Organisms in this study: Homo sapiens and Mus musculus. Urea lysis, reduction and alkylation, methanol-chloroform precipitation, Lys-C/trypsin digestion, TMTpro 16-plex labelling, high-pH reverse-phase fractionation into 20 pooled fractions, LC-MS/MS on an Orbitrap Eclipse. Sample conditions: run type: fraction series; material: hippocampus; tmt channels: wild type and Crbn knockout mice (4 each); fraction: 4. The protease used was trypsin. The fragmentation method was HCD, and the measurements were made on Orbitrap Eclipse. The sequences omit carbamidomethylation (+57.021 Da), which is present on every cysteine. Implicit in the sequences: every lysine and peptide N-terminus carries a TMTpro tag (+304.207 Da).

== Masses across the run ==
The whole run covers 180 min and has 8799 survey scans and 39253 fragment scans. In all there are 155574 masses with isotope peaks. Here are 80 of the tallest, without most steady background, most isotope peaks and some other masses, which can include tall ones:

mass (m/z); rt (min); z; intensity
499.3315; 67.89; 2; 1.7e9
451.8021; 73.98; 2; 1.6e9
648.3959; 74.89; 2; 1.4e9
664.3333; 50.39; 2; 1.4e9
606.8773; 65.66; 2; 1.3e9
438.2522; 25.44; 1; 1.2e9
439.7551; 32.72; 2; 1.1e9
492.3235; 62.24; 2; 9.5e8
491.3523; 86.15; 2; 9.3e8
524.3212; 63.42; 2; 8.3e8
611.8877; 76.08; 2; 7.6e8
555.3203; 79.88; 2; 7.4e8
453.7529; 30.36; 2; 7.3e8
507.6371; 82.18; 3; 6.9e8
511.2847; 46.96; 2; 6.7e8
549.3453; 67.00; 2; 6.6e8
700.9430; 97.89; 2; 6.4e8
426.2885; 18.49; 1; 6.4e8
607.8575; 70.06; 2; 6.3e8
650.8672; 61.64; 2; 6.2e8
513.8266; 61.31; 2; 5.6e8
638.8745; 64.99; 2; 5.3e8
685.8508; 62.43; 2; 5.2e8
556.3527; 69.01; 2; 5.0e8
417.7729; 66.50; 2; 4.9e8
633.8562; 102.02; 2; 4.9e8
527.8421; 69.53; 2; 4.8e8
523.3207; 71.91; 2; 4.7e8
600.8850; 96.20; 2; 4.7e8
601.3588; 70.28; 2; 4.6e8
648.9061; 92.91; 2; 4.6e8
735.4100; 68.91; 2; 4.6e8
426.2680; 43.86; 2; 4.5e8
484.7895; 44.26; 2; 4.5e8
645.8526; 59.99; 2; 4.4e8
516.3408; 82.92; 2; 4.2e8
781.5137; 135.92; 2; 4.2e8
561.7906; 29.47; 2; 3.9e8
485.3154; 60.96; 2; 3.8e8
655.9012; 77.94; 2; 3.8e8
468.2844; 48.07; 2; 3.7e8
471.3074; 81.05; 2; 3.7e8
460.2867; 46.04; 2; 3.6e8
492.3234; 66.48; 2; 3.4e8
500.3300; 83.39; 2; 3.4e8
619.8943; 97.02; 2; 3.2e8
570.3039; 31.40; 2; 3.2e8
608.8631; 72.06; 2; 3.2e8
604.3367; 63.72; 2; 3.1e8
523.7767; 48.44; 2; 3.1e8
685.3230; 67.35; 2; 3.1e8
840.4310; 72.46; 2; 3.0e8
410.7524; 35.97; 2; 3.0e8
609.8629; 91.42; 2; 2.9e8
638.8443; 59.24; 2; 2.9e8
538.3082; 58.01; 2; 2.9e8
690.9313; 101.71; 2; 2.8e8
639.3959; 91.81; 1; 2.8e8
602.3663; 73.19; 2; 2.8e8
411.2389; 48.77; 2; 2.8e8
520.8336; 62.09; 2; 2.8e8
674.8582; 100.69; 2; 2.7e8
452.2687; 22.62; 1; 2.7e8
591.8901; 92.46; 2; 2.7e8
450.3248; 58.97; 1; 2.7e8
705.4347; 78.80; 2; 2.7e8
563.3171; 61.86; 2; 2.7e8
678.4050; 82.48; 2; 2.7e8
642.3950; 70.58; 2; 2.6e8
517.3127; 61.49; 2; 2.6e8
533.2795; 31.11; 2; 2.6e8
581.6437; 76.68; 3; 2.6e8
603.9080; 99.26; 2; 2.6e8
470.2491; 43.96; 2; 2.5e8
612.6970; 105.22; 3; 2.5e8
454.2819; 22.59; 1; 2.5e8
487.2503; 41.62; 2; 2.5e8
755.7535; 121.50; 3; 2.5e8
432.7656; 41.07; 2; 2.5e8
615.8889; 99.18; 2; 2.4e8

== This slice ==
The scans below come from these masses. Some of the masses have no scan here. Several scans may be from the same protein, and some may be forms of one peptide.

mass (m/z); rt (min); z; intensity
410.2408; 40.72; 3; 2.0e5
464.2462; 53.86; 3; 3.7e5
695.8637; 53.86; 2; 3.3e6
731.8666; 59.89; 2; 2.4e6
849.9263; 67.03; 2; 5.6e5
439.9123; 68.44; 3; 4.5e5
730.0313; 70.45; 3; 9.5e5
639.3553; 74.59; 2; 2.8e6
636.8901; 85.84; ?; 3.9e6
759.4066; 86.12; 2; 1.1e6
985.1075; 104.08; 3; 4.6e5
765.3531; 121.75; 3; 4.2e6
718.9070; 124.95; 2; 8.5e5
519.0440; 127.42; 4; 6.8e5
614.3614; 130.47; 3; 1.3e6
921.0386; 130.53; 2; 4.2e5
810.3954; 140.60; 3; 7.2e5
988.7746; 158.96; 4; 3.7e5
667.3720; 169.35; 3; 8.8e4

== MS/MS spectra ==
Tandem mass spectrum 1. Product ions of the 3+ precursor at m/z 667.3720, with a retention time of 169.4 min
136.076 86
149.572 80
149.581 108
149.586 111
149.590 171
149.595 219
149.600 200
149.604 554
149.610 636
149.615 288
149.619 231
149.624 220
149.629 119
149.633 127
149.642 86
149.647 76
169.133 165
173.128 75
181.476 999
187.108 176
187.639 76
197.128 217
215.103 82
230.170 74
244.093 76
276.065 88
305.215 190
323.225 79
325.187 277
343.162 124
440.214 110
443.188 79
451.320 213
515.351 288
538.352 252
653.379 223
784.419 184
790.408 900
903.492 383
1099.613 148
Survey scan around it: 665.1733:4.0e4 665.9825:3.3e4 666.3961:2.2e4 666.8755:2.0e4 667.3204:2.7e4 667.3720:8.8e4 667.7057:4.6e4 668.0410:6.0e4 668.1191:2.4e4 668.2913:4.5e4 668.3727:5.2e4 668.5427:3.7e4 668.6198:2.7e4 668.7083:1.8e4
Peak assignments:
m/z 451.320: y1
m/z 538.352: y2
m/z 653.379: y3
m/z 784.419: y4
m/z 515.351: b2
m/z 790.408: b4
m/z 903.492: b5
m/z 1099.613: b7-18
m/z 305.215: whole tag
What it could be:
1) PLCDLLTVMDSK (almost certain)
Source protein: Importin subunit alpha-7 (Kpna6, O35345) (or a close relative)

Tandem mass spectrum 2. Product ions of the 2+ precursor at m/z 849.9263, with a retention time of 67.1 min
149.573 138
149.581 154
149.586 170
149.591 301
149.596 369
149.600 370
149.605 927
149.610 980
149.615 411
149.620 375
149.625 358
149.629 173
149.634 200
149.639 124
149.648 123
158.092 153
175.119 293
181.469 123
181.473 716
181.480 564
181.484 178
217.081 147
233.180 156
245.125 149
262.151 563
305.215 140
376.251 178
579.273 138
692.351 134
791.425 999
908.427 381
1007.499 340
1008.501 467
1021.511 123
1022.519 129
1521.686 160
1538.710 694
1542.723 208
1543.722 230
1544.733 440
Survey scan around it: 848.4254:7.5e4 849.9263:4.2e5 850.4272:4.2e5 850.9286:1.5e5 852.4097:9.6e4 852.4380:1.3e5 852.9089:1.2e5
Peak assignments:
m/z 175.119: y1
m/z 262.151: y2
m/z 579.273: y5
m/z 791.425: y7
m/z 1007.499: y9
m/z 376.251: b1
m/z 692.351: b4
m/z 908.427: b6
m/z 1021.511: b7
m/z 158.092: y1-17
m/z 245.125: y2-17
m/z 305.215: whole tag
m/z 1022.519: b7 isotope
What it could be:
1) ANSDTDLVTSESR (almost certain)
Source protein: E3 ubiquitin-protein ligase HECW2 (Hecw2, Q6I6G8)

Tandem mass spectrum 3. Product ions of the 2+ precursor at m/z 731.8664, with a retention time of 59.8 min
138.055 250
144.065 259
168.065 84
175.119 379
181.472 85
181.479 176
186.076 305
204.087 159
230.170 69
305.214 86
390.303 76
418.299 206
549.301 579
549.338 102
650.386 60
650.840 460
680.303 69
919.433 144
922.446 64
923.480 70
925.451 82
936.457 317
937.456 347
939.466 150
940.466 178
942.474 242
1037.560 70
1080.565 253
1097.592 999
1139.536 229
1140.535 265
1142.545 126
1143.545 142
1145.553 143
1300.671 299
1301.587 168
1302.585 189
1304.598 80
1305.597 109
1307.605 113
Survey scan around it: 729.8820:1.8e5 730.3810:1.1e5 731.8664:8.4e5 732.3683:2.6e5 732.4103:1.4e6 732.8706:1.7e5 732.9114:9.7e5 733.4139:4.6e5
Peak assignments:
m/z 175.119: y1
m/z 680.303: y6
m/z 418.299: b1
m/z 549.338: b2
m/z 650.386: b3
m/z 923.480: b6
m/z 390.303: a1
m/z 138.055: ox HexNAc fragment
m/z 144.065: ox HexNAc fragment
m/z 168.065: ox HexNAc-2H2O
m/z 186.076: ox HexNAc-H2O
m/z 204.087: ox HexNAc
m/z 549.301: Y0^2
m/z 650.840: Y1^2
m/z 1097.592: Y0
m/z 1300.671: Y1
m/z 305.214: whole tag
What it could be:
1) LMTGSER with O-linked sugar of composition HexNAc1Hex1 (+365.132 Da); the site is not settled (highly likely)
Source protein: Versican core protein (Vcan, Q62059)

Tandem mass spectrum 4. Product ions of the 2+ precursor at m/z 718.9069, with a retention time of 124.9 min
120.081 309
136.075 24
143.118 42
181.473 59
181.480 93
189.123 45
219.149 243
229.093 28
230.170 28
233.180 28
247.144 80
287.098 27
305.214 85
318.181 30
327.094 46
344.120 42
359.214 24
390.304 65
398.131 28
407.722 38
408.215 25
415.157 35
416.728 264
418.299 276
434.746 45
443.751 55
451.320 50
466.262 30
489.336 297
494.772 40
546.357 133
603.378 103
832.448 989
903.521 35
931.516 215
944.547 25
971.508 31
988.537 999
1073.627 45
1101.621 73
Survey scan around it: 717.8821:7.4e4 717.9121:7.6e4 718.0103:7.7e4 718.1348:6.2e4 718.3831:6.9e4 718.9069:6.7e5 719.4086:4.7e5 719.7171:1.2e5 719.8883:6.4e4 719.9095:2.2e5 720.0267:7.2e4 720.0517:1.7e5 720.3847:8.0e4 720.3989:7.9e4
Peak assignments:
m/z 189.123: y2
m/z 418.299: b1
m/z 489.336: b2
m/z 546.357: b3
m/z 603.378: b4
m/z 832.448: b6
m/z 931.516: b7
m/z 988.537: b8
m/z 1101.621: b9
m/z 318.181: y3-18
m/z 971.508: b8-17
m/z 390.304: a1
m/z 903.521: a7
m/z 1073.627: a9
m/z 219.149: int FV-28
m/z 229.093: int GGN
m/z 247.144: int FV
m/z 287.098: int GND
m/z 344.120: int GGND
m/z 120.081: immonium F
m/z 305.214: whole tag
What it could be:
1) LAGGNDVGIFVA (almost certain)
Source protein: Tight junction protein 2 (Tjp2, Q9Z0U1) (or a close relative)

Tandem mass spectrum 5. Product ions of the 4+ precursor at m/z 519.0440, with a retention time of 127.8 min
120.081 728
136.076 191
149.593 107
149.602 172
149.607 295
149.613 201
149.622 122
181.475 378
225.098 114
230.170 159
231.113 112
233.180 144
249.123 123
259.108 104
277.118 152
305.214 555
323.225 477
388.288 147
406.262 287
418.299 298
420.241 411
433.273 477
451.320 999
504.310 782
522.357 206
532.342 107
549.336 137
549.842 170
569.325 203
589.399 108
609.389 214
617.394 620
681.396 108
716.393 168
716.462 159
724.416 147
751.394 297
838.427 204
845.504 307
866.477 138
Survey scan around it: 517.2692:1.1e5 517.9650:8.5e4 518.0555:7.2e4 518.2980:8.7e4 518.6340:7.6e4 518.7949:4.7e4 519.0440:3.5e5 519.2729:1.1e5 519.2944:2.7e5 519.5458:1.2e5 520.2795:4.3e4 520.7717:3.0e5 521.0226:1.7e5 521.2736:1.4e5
Peak assignments:
m/z 451.320: y1
m/z 522.357: y2
m/z 609.389: y3
m/z 724.416: y4
m/z 433.273: b1
m/z 504.310: b2
m/z 617.394: b3
m/z 716.462: b4
m/z 845.504: b5
m/z 589.399: a3
m/z 249.123: int EF-28
m/z 259.108: int EF-18
m/z 277.118: int EF
m/z 120.081: immonium F
m/z 305.214: whole tag
What it could be:
1) QALVEFENIDSAK picked at isotope +1 (almost certain)
Source protein: Heterogeneous nuclear ribonucleoprotein L-like (Hnrnpll, Q921F4)

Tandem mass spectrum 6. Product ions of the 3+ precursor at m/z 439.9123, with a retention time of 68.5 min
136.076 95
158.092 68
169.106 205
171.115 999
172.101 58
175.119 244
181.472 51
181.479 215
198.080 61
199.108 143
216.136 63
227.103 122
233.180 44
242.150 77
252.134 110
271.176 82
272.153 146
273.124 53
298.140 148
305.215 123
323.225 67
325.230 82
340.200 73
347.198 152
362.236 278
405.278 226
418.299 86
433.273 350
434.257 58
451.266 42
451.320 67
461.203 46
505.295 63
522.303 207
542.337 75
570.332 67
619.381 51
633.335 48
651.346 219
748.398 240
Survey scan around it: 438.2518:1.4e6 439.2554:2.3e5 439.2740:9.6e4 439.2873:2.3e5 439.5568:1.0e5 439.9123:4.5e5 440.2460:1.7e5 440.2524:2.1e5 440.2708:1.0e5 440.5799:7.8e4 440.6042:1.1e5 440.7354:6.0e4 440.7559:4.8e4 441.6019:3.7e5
Peak assignments:
m/z 175.119: y1
m/z 451.266: y3
m/z 522.303: y4
m/z 651.346: y5
m/z 748.398: y6
m/z 362.236: b1
m/z 433.273: b2
m/z 570.332: b3
m/z 158.092: y1-17
m/z 271.176: y2-17
m/z 633.335: y5-18
m/z 405.278: a2
m/z 542.337: a3
m/z 298.140: int PEA
m/z 461.203: int PEAY
m/z 136.076: immonium Y
m/z 305.215: whole tag
What it could be:
1) GAHPEAYLR (almost certain)
Source protein: N-acetylglucosamine-6-phosphate deacetylase (Amdhd2, Q8JZV7)

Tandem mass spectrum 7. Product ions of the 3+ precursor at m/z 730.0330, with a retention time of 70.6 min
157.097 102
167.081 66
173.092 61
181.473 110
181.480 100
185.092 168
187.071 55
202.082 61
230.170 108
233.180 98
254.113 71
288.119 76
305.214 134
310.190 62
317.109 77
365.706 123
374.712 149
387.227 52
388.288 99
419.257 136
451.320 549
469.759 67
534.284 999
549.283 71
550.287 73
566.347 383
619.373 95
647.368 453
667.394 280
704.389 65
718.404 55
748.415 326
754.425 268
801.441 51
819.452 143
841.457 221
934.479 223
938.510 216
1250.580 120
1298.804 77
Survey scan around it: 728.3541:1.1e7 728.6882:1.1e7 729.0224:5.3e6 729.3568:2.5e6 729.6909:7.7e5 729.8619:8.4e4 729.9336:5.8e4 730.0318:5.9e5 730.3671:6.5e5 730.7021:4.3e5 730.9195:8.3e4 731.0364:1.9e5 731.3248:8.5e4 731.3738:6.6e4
Peak assignments:
m/z 451.320: y1
m/z 566.347: y2
m/z 667.394: y3
m/z 754.425: y4
m/z 841.457: y5
m/z 938.510: y6
m/z 469.759: y6^2
m/z 419.257: b1
m/z 534.284: b2
m/z 647.368: b3
m/z 748.415: b4
m/z 819.452: b5
m/z 934.479: b6
m/z 1250.580: b9
m/z 801.441: b5-18
m/z 619.373: a3
m/z 157.097: int PS-28
m/z 167.081: int PS-18
m/z 173.092: int TA
m/z 185.092: int PS
m/z 187.071: int AD
m/z 202.082: int SN
m/z 288.119: int TAD
m/z 317.109: int DSN
m/z 305.214: whole tag
What it could be:
1) NDITADSNDPSSTDK (almost certain)
Source protein: SR-related CTD-associated factor 11 (Scaf11, A0A2I3BRQ7)

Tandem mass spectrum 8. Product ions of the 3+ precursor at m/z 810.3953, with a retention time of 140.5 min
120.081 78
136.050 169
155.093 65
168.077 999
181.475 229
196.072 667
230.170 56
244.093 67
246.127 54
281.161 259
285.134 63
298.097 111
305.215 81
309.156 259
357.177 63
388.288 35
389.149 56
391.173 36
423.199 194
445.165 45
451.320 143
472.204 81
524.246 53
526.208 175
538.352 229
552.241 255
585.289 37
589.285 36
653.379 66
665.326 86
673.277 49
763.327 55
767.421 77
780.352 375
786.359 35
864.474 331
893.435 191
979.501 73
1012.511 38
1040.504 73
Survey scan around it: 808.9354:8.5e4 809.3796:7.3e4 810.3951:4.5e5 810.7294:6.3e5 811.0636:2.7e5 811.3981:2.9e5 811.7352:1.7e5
Peak assignments:
m/z 168.077: y2^2
m/z 864.474: b5
m/z 120.081: immonium F
m/z 305.215: whole tag
What it could be:
1) MRSGQCAAGAPVLQ[+0.9840]FTNCR (less likely)
2) QRNLSCGSDNDSSQLMRR picked at isotope +1 (less likely)
3) MRSGQCAAGAPVLQFTN[+0.9840]CR (less likely)
Source protein: N-acetylglucosamine-6-phosphate deacetylase (Amdhd2, Q8JZV7), if the peptide is right

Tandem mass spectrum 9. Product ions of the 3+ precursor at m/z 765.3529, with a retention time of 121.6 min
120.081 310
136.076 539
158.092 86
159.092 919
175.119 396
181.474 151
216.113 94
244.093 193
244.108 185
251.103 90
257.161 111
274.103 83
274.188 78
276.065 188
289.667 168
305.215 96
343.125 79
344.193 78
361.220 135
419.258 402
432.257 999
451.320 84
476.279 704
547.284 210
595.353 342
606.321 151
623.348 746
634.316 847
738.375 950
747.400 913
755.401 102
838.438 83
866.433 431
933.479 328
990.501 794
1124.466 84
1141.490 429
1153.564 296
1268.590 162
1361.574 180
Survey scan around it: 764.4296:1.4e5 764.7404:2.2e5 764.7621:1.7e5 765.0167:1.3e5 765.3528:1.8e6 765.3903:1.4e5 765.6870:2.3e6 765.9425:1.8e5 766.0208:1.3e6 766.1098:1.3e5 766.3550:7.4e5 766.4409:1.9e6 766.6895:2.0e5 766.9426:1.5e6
Peak assignments:
m/z 175.119: y1
m/z 274.188: y2
m/z 361.220: y3
m/z 432.257: y4
m/z 547.284: y5
m/z 634.316: y6
m/z 747.400: y7
m/z 933.479: y8
m/z 990.501: y9
m/z 1153.564: y10
m/z 1268.590: y11
m/z 419.258: b1
m/z 476.279: b2
m/z 623.348: b3
m/z 738.375: b4
m/z 866.433: b5
m/z 1141.490: b7
m/z 1361.574: b9
m/z 158.092: y1-17
m/z 257.161: y2-17
m/z 344.193: y3-17
m/z 606.321: b3-17
m/z 1124.466: b7-17
m/z 595.353: a3
m/z 838.438: a5
m/z 216.113: int GW-28
m/z 244.093: int DQ
m/z 244.108: int GW
m/z 274.103: int SDA
m/z 276.065: int CD
m/z 120.081: immonium F
m/z 136.076: immonium Y
m/z 159.092: immonium W
m/z 305.215: whole tag
What it could be:
1) NGFDQCDYGWLSDASVR (almost certain)
Source protein: Versican core protein (Vcan, Q62059)

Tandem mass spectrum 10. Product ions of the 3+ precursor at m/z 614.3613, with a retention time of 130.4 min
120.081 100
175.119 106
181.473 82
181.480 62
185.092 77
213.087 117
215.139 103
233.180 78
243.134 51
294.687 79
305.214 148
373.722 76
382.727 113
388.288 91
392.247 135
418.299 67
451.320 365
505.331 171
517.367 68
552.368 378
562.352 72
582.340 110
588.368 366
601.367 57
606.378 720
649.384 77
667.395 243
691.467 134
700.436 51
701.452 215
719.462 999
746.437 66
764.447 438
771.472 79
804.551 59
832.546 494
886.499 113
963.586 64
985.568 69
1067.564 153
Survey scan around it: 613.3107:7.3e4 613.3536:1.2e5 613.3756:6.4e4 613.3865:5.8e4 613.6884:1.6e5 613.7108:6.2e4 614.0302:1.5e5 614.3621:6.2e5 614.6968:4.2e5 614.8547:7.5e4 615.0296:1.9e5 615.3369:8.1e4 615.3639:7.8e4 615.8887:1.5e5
Peak assignments:
m/z 451.320: y1
m/z 552.368: y2
m/z 667.395: y3
m/z 764.447: y4
m/z 382.727: y4^2
m/z 392.247: b1
m/z 505.331: b2
m/z 606.378: b3
m/z 719.462: b4
m/z 832.546: b5
m/z 963.586: b6
m/z 649.384: y3-18
m/z 746.437: y4-18
m/z 373.722: y4-18^2
m/z 588.368: b3-18
m/z 701.452: b4-18
m/z 691.467: a4
m/z 804.551: a5
m/z 185.092: int PD-28
m/z 213.087: int PD
m/z 215.139: int LT
m/z 305.214: whole tag
What it could be:
1) SLTLLMNPDTK (almost certain)
Source protein: Ceruloplasmin (Cp, Q61147)

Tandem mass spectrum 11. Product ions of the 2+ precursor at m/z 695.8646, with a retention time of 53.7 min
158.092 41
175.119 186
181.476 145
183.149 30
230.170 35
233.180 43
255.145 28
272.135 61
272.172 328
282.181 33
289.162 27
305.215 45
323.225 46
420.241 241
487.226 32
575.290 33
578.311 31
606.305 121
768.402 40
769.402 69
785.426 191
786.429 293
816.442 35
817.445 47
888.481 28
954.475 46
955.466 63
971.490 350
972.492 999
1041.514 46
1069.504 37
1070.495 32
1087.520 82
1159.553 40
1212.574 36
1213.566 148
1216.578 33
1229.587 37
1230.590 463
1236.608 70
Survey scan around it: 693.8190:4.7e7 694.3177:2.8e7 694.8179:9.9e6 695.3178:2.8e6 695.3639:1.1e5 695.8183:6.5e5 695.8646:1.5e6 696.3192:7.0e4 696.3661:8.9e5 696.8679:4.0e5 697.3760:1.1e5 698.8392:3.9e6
Peak assignments:
m/z 175.119: y1
m/z 289.162: y2
m/z 575.290: y5
m/z 785.426: y7
m/z 971.490: y9
m/z 420.241: b1
m/z 606.305: b3
m/z 816.442: b5
m/z 158.092: y1-17
m/z 272.135: y2-17
m/z 487.226: y4-17
m/z 768.402: y7-17
m/z 578.311: a3
m/z 282.181: int PLA
m/z 305.215: whole tag
What it could be:
1) N[+0.9840]GEPLASQNR (almost certain)
Source protein: Contactin-2 (Cntn2, Q61330)

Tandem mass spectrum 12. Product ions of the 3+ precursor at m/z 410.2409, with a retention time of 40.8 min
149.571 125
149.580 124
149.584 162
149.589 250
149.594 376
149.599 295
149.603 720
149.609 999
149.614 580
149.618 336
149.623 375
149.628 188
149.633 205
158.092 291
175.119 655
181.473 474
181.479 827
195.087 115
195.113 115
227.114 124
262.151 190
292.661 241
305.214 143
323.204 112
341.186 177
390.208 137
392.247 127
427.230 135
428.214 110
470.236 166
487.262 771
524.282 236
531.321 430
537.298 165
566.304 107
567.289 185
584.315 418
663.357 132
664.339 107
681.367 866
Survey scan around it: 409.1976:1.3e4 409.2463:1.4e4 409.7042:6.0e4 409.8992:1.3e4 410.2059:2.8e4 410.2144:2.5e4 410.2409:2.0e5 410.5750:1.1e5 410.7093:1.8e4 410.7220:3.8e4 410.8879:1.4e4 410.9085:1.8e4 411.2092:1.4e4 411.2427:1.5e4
Peak assignments:
m/z 175.119: y1
m/z 262.151: y2
m/z 390.208: y4
m/z 487.262: y5
m/z 584.315: y6
m/z 292.661: y6^2
m/z 681.367: y7
m/z 341.186: y7^2
m/z 392.247: b1
m/z 323.204: b3^2
m/z 158.092: y1-17
m/z 470.236: y5-17
m/z 566.304: y6-18
m/z 567.289: y6-17
m/z 663.357: y7-18
m/z 664.339: y7-17
m/z 531.321: b2-17
m/z 195.113: int PP
m/z 305.214: whole tag
What it could be:
1) SRPPPAGSR (almost certain)
Source protein: Coiled-coil domain-containing protein 177 (Ccdc177, Q3UHB8)

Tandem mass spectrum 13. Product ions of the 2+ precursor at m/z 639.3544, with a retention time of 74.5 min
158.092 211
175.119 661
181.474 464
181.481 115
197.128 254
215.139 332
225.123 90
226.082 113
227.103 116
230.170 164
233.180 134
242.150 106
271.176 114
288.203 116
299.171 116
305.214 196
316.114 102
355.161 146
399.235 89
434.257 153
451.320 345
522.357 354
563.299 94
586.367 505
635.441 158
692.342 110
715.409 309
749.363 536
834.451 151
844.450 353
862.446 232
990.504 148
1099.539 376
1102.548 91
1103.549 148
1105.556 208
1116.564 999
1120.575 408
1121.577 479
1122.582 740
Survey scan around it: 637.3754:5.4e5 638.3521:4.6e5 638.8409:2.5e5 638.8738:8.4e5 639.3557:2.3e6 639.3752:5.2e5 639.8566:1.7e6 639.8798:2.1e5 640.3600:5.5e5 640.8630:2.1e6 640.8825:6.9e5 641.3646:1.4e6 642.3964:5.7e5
Peak assignments:
m/z 175.119: y1
m/z 288.203: y2
m/z 586.367: y5
m/z 715.409: y6
m/z 844.450: y7
m/z 434.257: b1
m/z 563.299: b2
m/z 692.342: b3
m/z 749.363: b4
m/z 862.446: b5
m/z 990.504: b6
m/z 158.092: y1-17
m/z 271.176: y2-17
m/z 399.235: y3-17
m/z 834.451: a5
m/z 299.171: int GLQ
m/z 316.114: int EEG
m/z 305.214: whole tag
What it could be:
1) EEEGLQLR (about even)
2) EEEGIQLR (about even)
Source protein: Importin subunit alpha-7 (Kpna6, O35345) (or a close relative)

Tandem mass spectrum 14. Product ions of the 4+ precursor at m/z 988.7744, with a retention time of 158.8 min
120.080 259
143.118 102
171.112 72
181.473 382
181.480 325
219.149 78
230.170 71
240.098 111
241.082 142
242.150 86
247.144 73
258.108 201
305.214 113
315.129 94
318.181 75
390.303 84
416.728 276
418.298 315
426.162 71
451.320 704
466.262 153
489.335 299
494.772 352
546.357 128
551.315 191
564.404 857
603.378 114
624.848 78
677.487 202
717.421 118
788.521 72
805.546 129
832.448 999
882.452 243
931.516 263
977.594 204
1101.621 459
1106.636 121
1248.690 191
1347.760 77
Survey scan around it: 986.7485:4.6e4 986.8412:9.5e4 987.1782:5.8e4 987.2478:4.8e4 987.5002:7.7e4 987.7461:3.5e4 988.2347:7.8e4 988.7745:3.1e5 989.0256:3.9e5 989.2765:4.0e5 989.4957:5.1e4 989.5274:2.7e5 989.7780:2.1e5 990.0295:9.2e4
Against scan 4, the neutral mass is about 2515.27 Da heavier. Recurring here: scan 4's b1, b2, b3, b4, b6, b7 and b9.
Peak assignments:
m/z 451.320: y1
m/z 564.404: y2
m/z 677.487: y3
m/z 805.546: y4
m/z 977.594: y6
m/z 1106.636: y7
m/z 418.298: b1
m/z 489.335: b2
m/z 546.357: b3
m/z 603.378: b4
m/z 717.421: b5
m/z 832.448: b6
m/z 931.516: b7
m/z 1101.621: b9
m/z 1248.690: b10
m/z 1347.760: b11
m/z 788.521: y4-17
m/z 390.303: a1
m/z 143.118: int GI-28
m/z 171.112: int GI
m/z 219.149: int FV-28
m/z 240.098: int QE-18
m/z 242.150: int IQ
m/z 247.144: int FV
m/z 258.108: int QE
m/z 315.129: int QEG
m/z 318.181: int GIF
m/z 120.080: immonium F
m/z 305.214: whole tag
What it could be:
1) LAGGNDVGIFVAGIQEGTSAEQEGLQEGDQILK (almost certain)
Source protein: Tight junction protein 2 (Tjp2, Q9Z0U1)

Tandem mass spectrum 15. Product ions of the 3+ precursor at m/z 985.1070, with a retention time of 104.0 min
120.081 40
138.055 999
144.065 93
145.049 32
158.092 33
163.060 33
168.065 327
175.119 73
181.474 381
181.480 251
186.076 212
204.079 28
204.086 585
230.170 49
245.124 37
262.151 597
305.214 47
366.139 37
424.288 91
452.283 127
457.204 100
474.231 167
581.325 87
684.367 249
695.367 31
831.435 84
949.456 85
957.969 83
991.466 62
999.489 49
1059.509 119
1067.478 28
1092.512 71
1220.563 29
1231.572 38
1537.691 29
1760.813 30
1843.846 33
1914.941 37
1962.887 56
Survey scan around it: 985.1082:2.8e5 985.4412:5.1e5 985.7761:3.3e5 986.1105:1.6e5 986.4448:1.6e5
Peak assignments:
m/z 175.119: y1
m/z 262.151: y2
m/z 474.231: y4
m/z 684.367: y6
m/z 831.435: y7
m/z 991.466: y8
m/z 1092.512: y9
m/z 1220.563: y10
m/z 452.283: b1
m/z 581.325: b2
m/z 695.367: b3
m/z 1231.572: b7
m/z 158.092: y1-17
m/z 245.124: y2-17
m/z 457.204: y4-17
m/z 1067.478: b6-17
m/z 424.288: a1
m/z 138.055: ox HexNAc fragment
m/z 144.065: ox HexNAc fragment
m/z 168.065: ox HexNAc-2H2O
m/z 186.076: ox HexNAc-H2O
m/z 204.086: ox HexNAc
m/z 366.139: ox HexHexNAc
m/z 957.969: Y0^2
m/z 1059.509: Y1^2
m/z 1914.941: Y0
m/z 120.081: immonium F
m/z 305.214: whole tag
What it could be:
1) FENQTCFPLPDSR, glycosylated (about 1038 Da of glycan, composition uncertain) (highly likely)
Source protein: Versican core protein (Vcan, Q62059)

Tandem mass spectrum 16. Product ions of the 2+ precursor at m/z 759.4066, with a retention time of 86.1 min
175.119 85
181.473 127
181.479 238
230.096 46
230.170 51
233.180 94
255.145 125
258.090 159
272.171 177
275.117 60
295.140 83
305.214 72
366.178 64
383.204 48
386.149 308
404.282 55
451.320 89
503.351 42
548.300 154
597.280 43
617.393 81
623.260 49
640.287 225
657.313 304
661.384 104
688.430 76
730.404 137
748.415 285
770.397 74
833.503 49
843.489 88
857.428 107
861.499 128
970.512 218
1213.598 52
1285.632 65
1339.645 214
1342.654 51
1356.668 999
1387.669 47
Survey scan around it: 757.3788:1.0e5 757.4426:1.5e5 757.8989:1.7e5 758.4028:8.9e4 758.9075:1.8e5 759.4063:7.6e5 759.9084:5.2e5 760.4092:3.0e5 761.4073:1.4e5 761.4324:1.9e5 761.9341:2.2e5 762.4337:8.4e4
Peak assignments:
m/z 175.119: y1
m/z 272.171: y2
m/z 657.313: y5
m/z 770.397: y6
m/z 857.428: y7
m/z 970.512: y8
m/z 548.300: b3
m/z 661.384: b4
m/z 748.415: b5
m/z 861.499: b6
m/z 255.145: y2-17
m/z 383.204: y3-17
m/z 640.287: y5-17
m/z 730.404: b5-18
m/z 843.489: b6-18
m/z 833.503: a6
m/z 230.096: int PC-28
m/z 258.090: int PC
m/z 386.149: int PCQ
m/z 305.214: whole tag
What it could be:
1) GGEISIPCQPR (almost certain)
Source protein: Contactin-2 (Cntn2, Q61330)

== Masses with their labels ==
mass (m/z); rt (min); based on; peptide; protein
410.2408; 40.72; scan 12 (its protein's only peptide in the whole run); SRPPPAGSR; Ccdc177 (rests on one peptide)
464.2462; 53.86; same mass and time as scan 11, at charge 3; N[+0.9840]GEPLASQNR; Cntn2
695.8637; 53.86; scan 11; N[+0.9840]GEPLASQNR; Cntn2
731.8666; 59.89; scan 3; LMTGSER with O-linked sugar of composition HexNAc1Hex1 (+365.132 Da) (unlocalised); Vcan
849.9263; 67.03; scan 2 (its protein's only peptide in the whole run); ANSDTDLVTSESR; Hecw2 (rests on one peptide)
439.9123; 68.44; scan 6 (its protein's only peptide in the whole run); GAHPEAYLR; Amdhd2 (rests on one peptide)
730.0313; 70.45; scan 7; NDITADSNDPSSTDK; Scaf11
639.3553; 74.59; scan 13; EEEGLQLR (I or L uncertain); Kpna6 (or a close relative)
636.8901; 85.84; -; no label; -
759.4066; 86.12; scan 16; GGEISIPCQPR; Cntn2
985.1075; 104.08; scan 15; FENQTCFPLPDSR plus an N-glycan near 1038 Da; its composition is open; Vcan
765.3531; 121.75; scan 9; NGFDQCDYGWLSDASVR; Vcan
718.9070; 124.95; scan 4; LAGGNDVGIFVA; Tjp2 (or a close relative)
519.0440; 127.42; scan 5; QALVEFENIDSAK picked at isotope +1; Hnrnpll
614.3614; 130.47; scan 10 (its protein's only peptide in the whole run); SLTLLMNPDTK; Cp (rests on one peptide)
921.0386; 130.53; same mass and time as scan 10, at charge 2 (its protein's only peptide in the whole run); SLTLLMNPDTK; Cp (rests on one peptide)
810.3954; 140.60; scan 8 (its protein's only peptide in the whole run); MRSGQCAAGAPVLQ[+0.9840]FTNCR (only a guess); Amdhd2, if the peptide is right (rests on one peptide)
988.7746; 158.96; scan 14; LAGGNDVGIFVAGIQEGTSAEQEGLQEGDQILK; Tjp2
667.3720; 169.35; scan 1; PLCDLLTVMDSK; Kpna6 (or a close relative)

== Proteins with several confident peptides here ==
- Scans 1 and 13: 2 peptides of Importin subunit alpha-7 (Kpna6, O35345). These scans cover residues 32-39 and 425-436 of its 536 residues. Each could also come from a close relative.
- Scans 3, 9 and 15: 3 peptides of Versican core protein (Vcan, Q62059). These scans cover residues 289-305, 328-340 and 1066-1072 of its 3357 residues.
- Scans 4 and 14: 2 peptides of Tight junction protein 2 (Tjp2, Q9Z0U1). These scans cover residues 505-537 of its 1167 residues. 1 of the peptides could also come from a close relative.
- Scans 11 and 16: 2 peptides of Contactin-2 (Cntn2, Q61330). These scans cover residues 365-374 and 435-445 of its 1040 residues.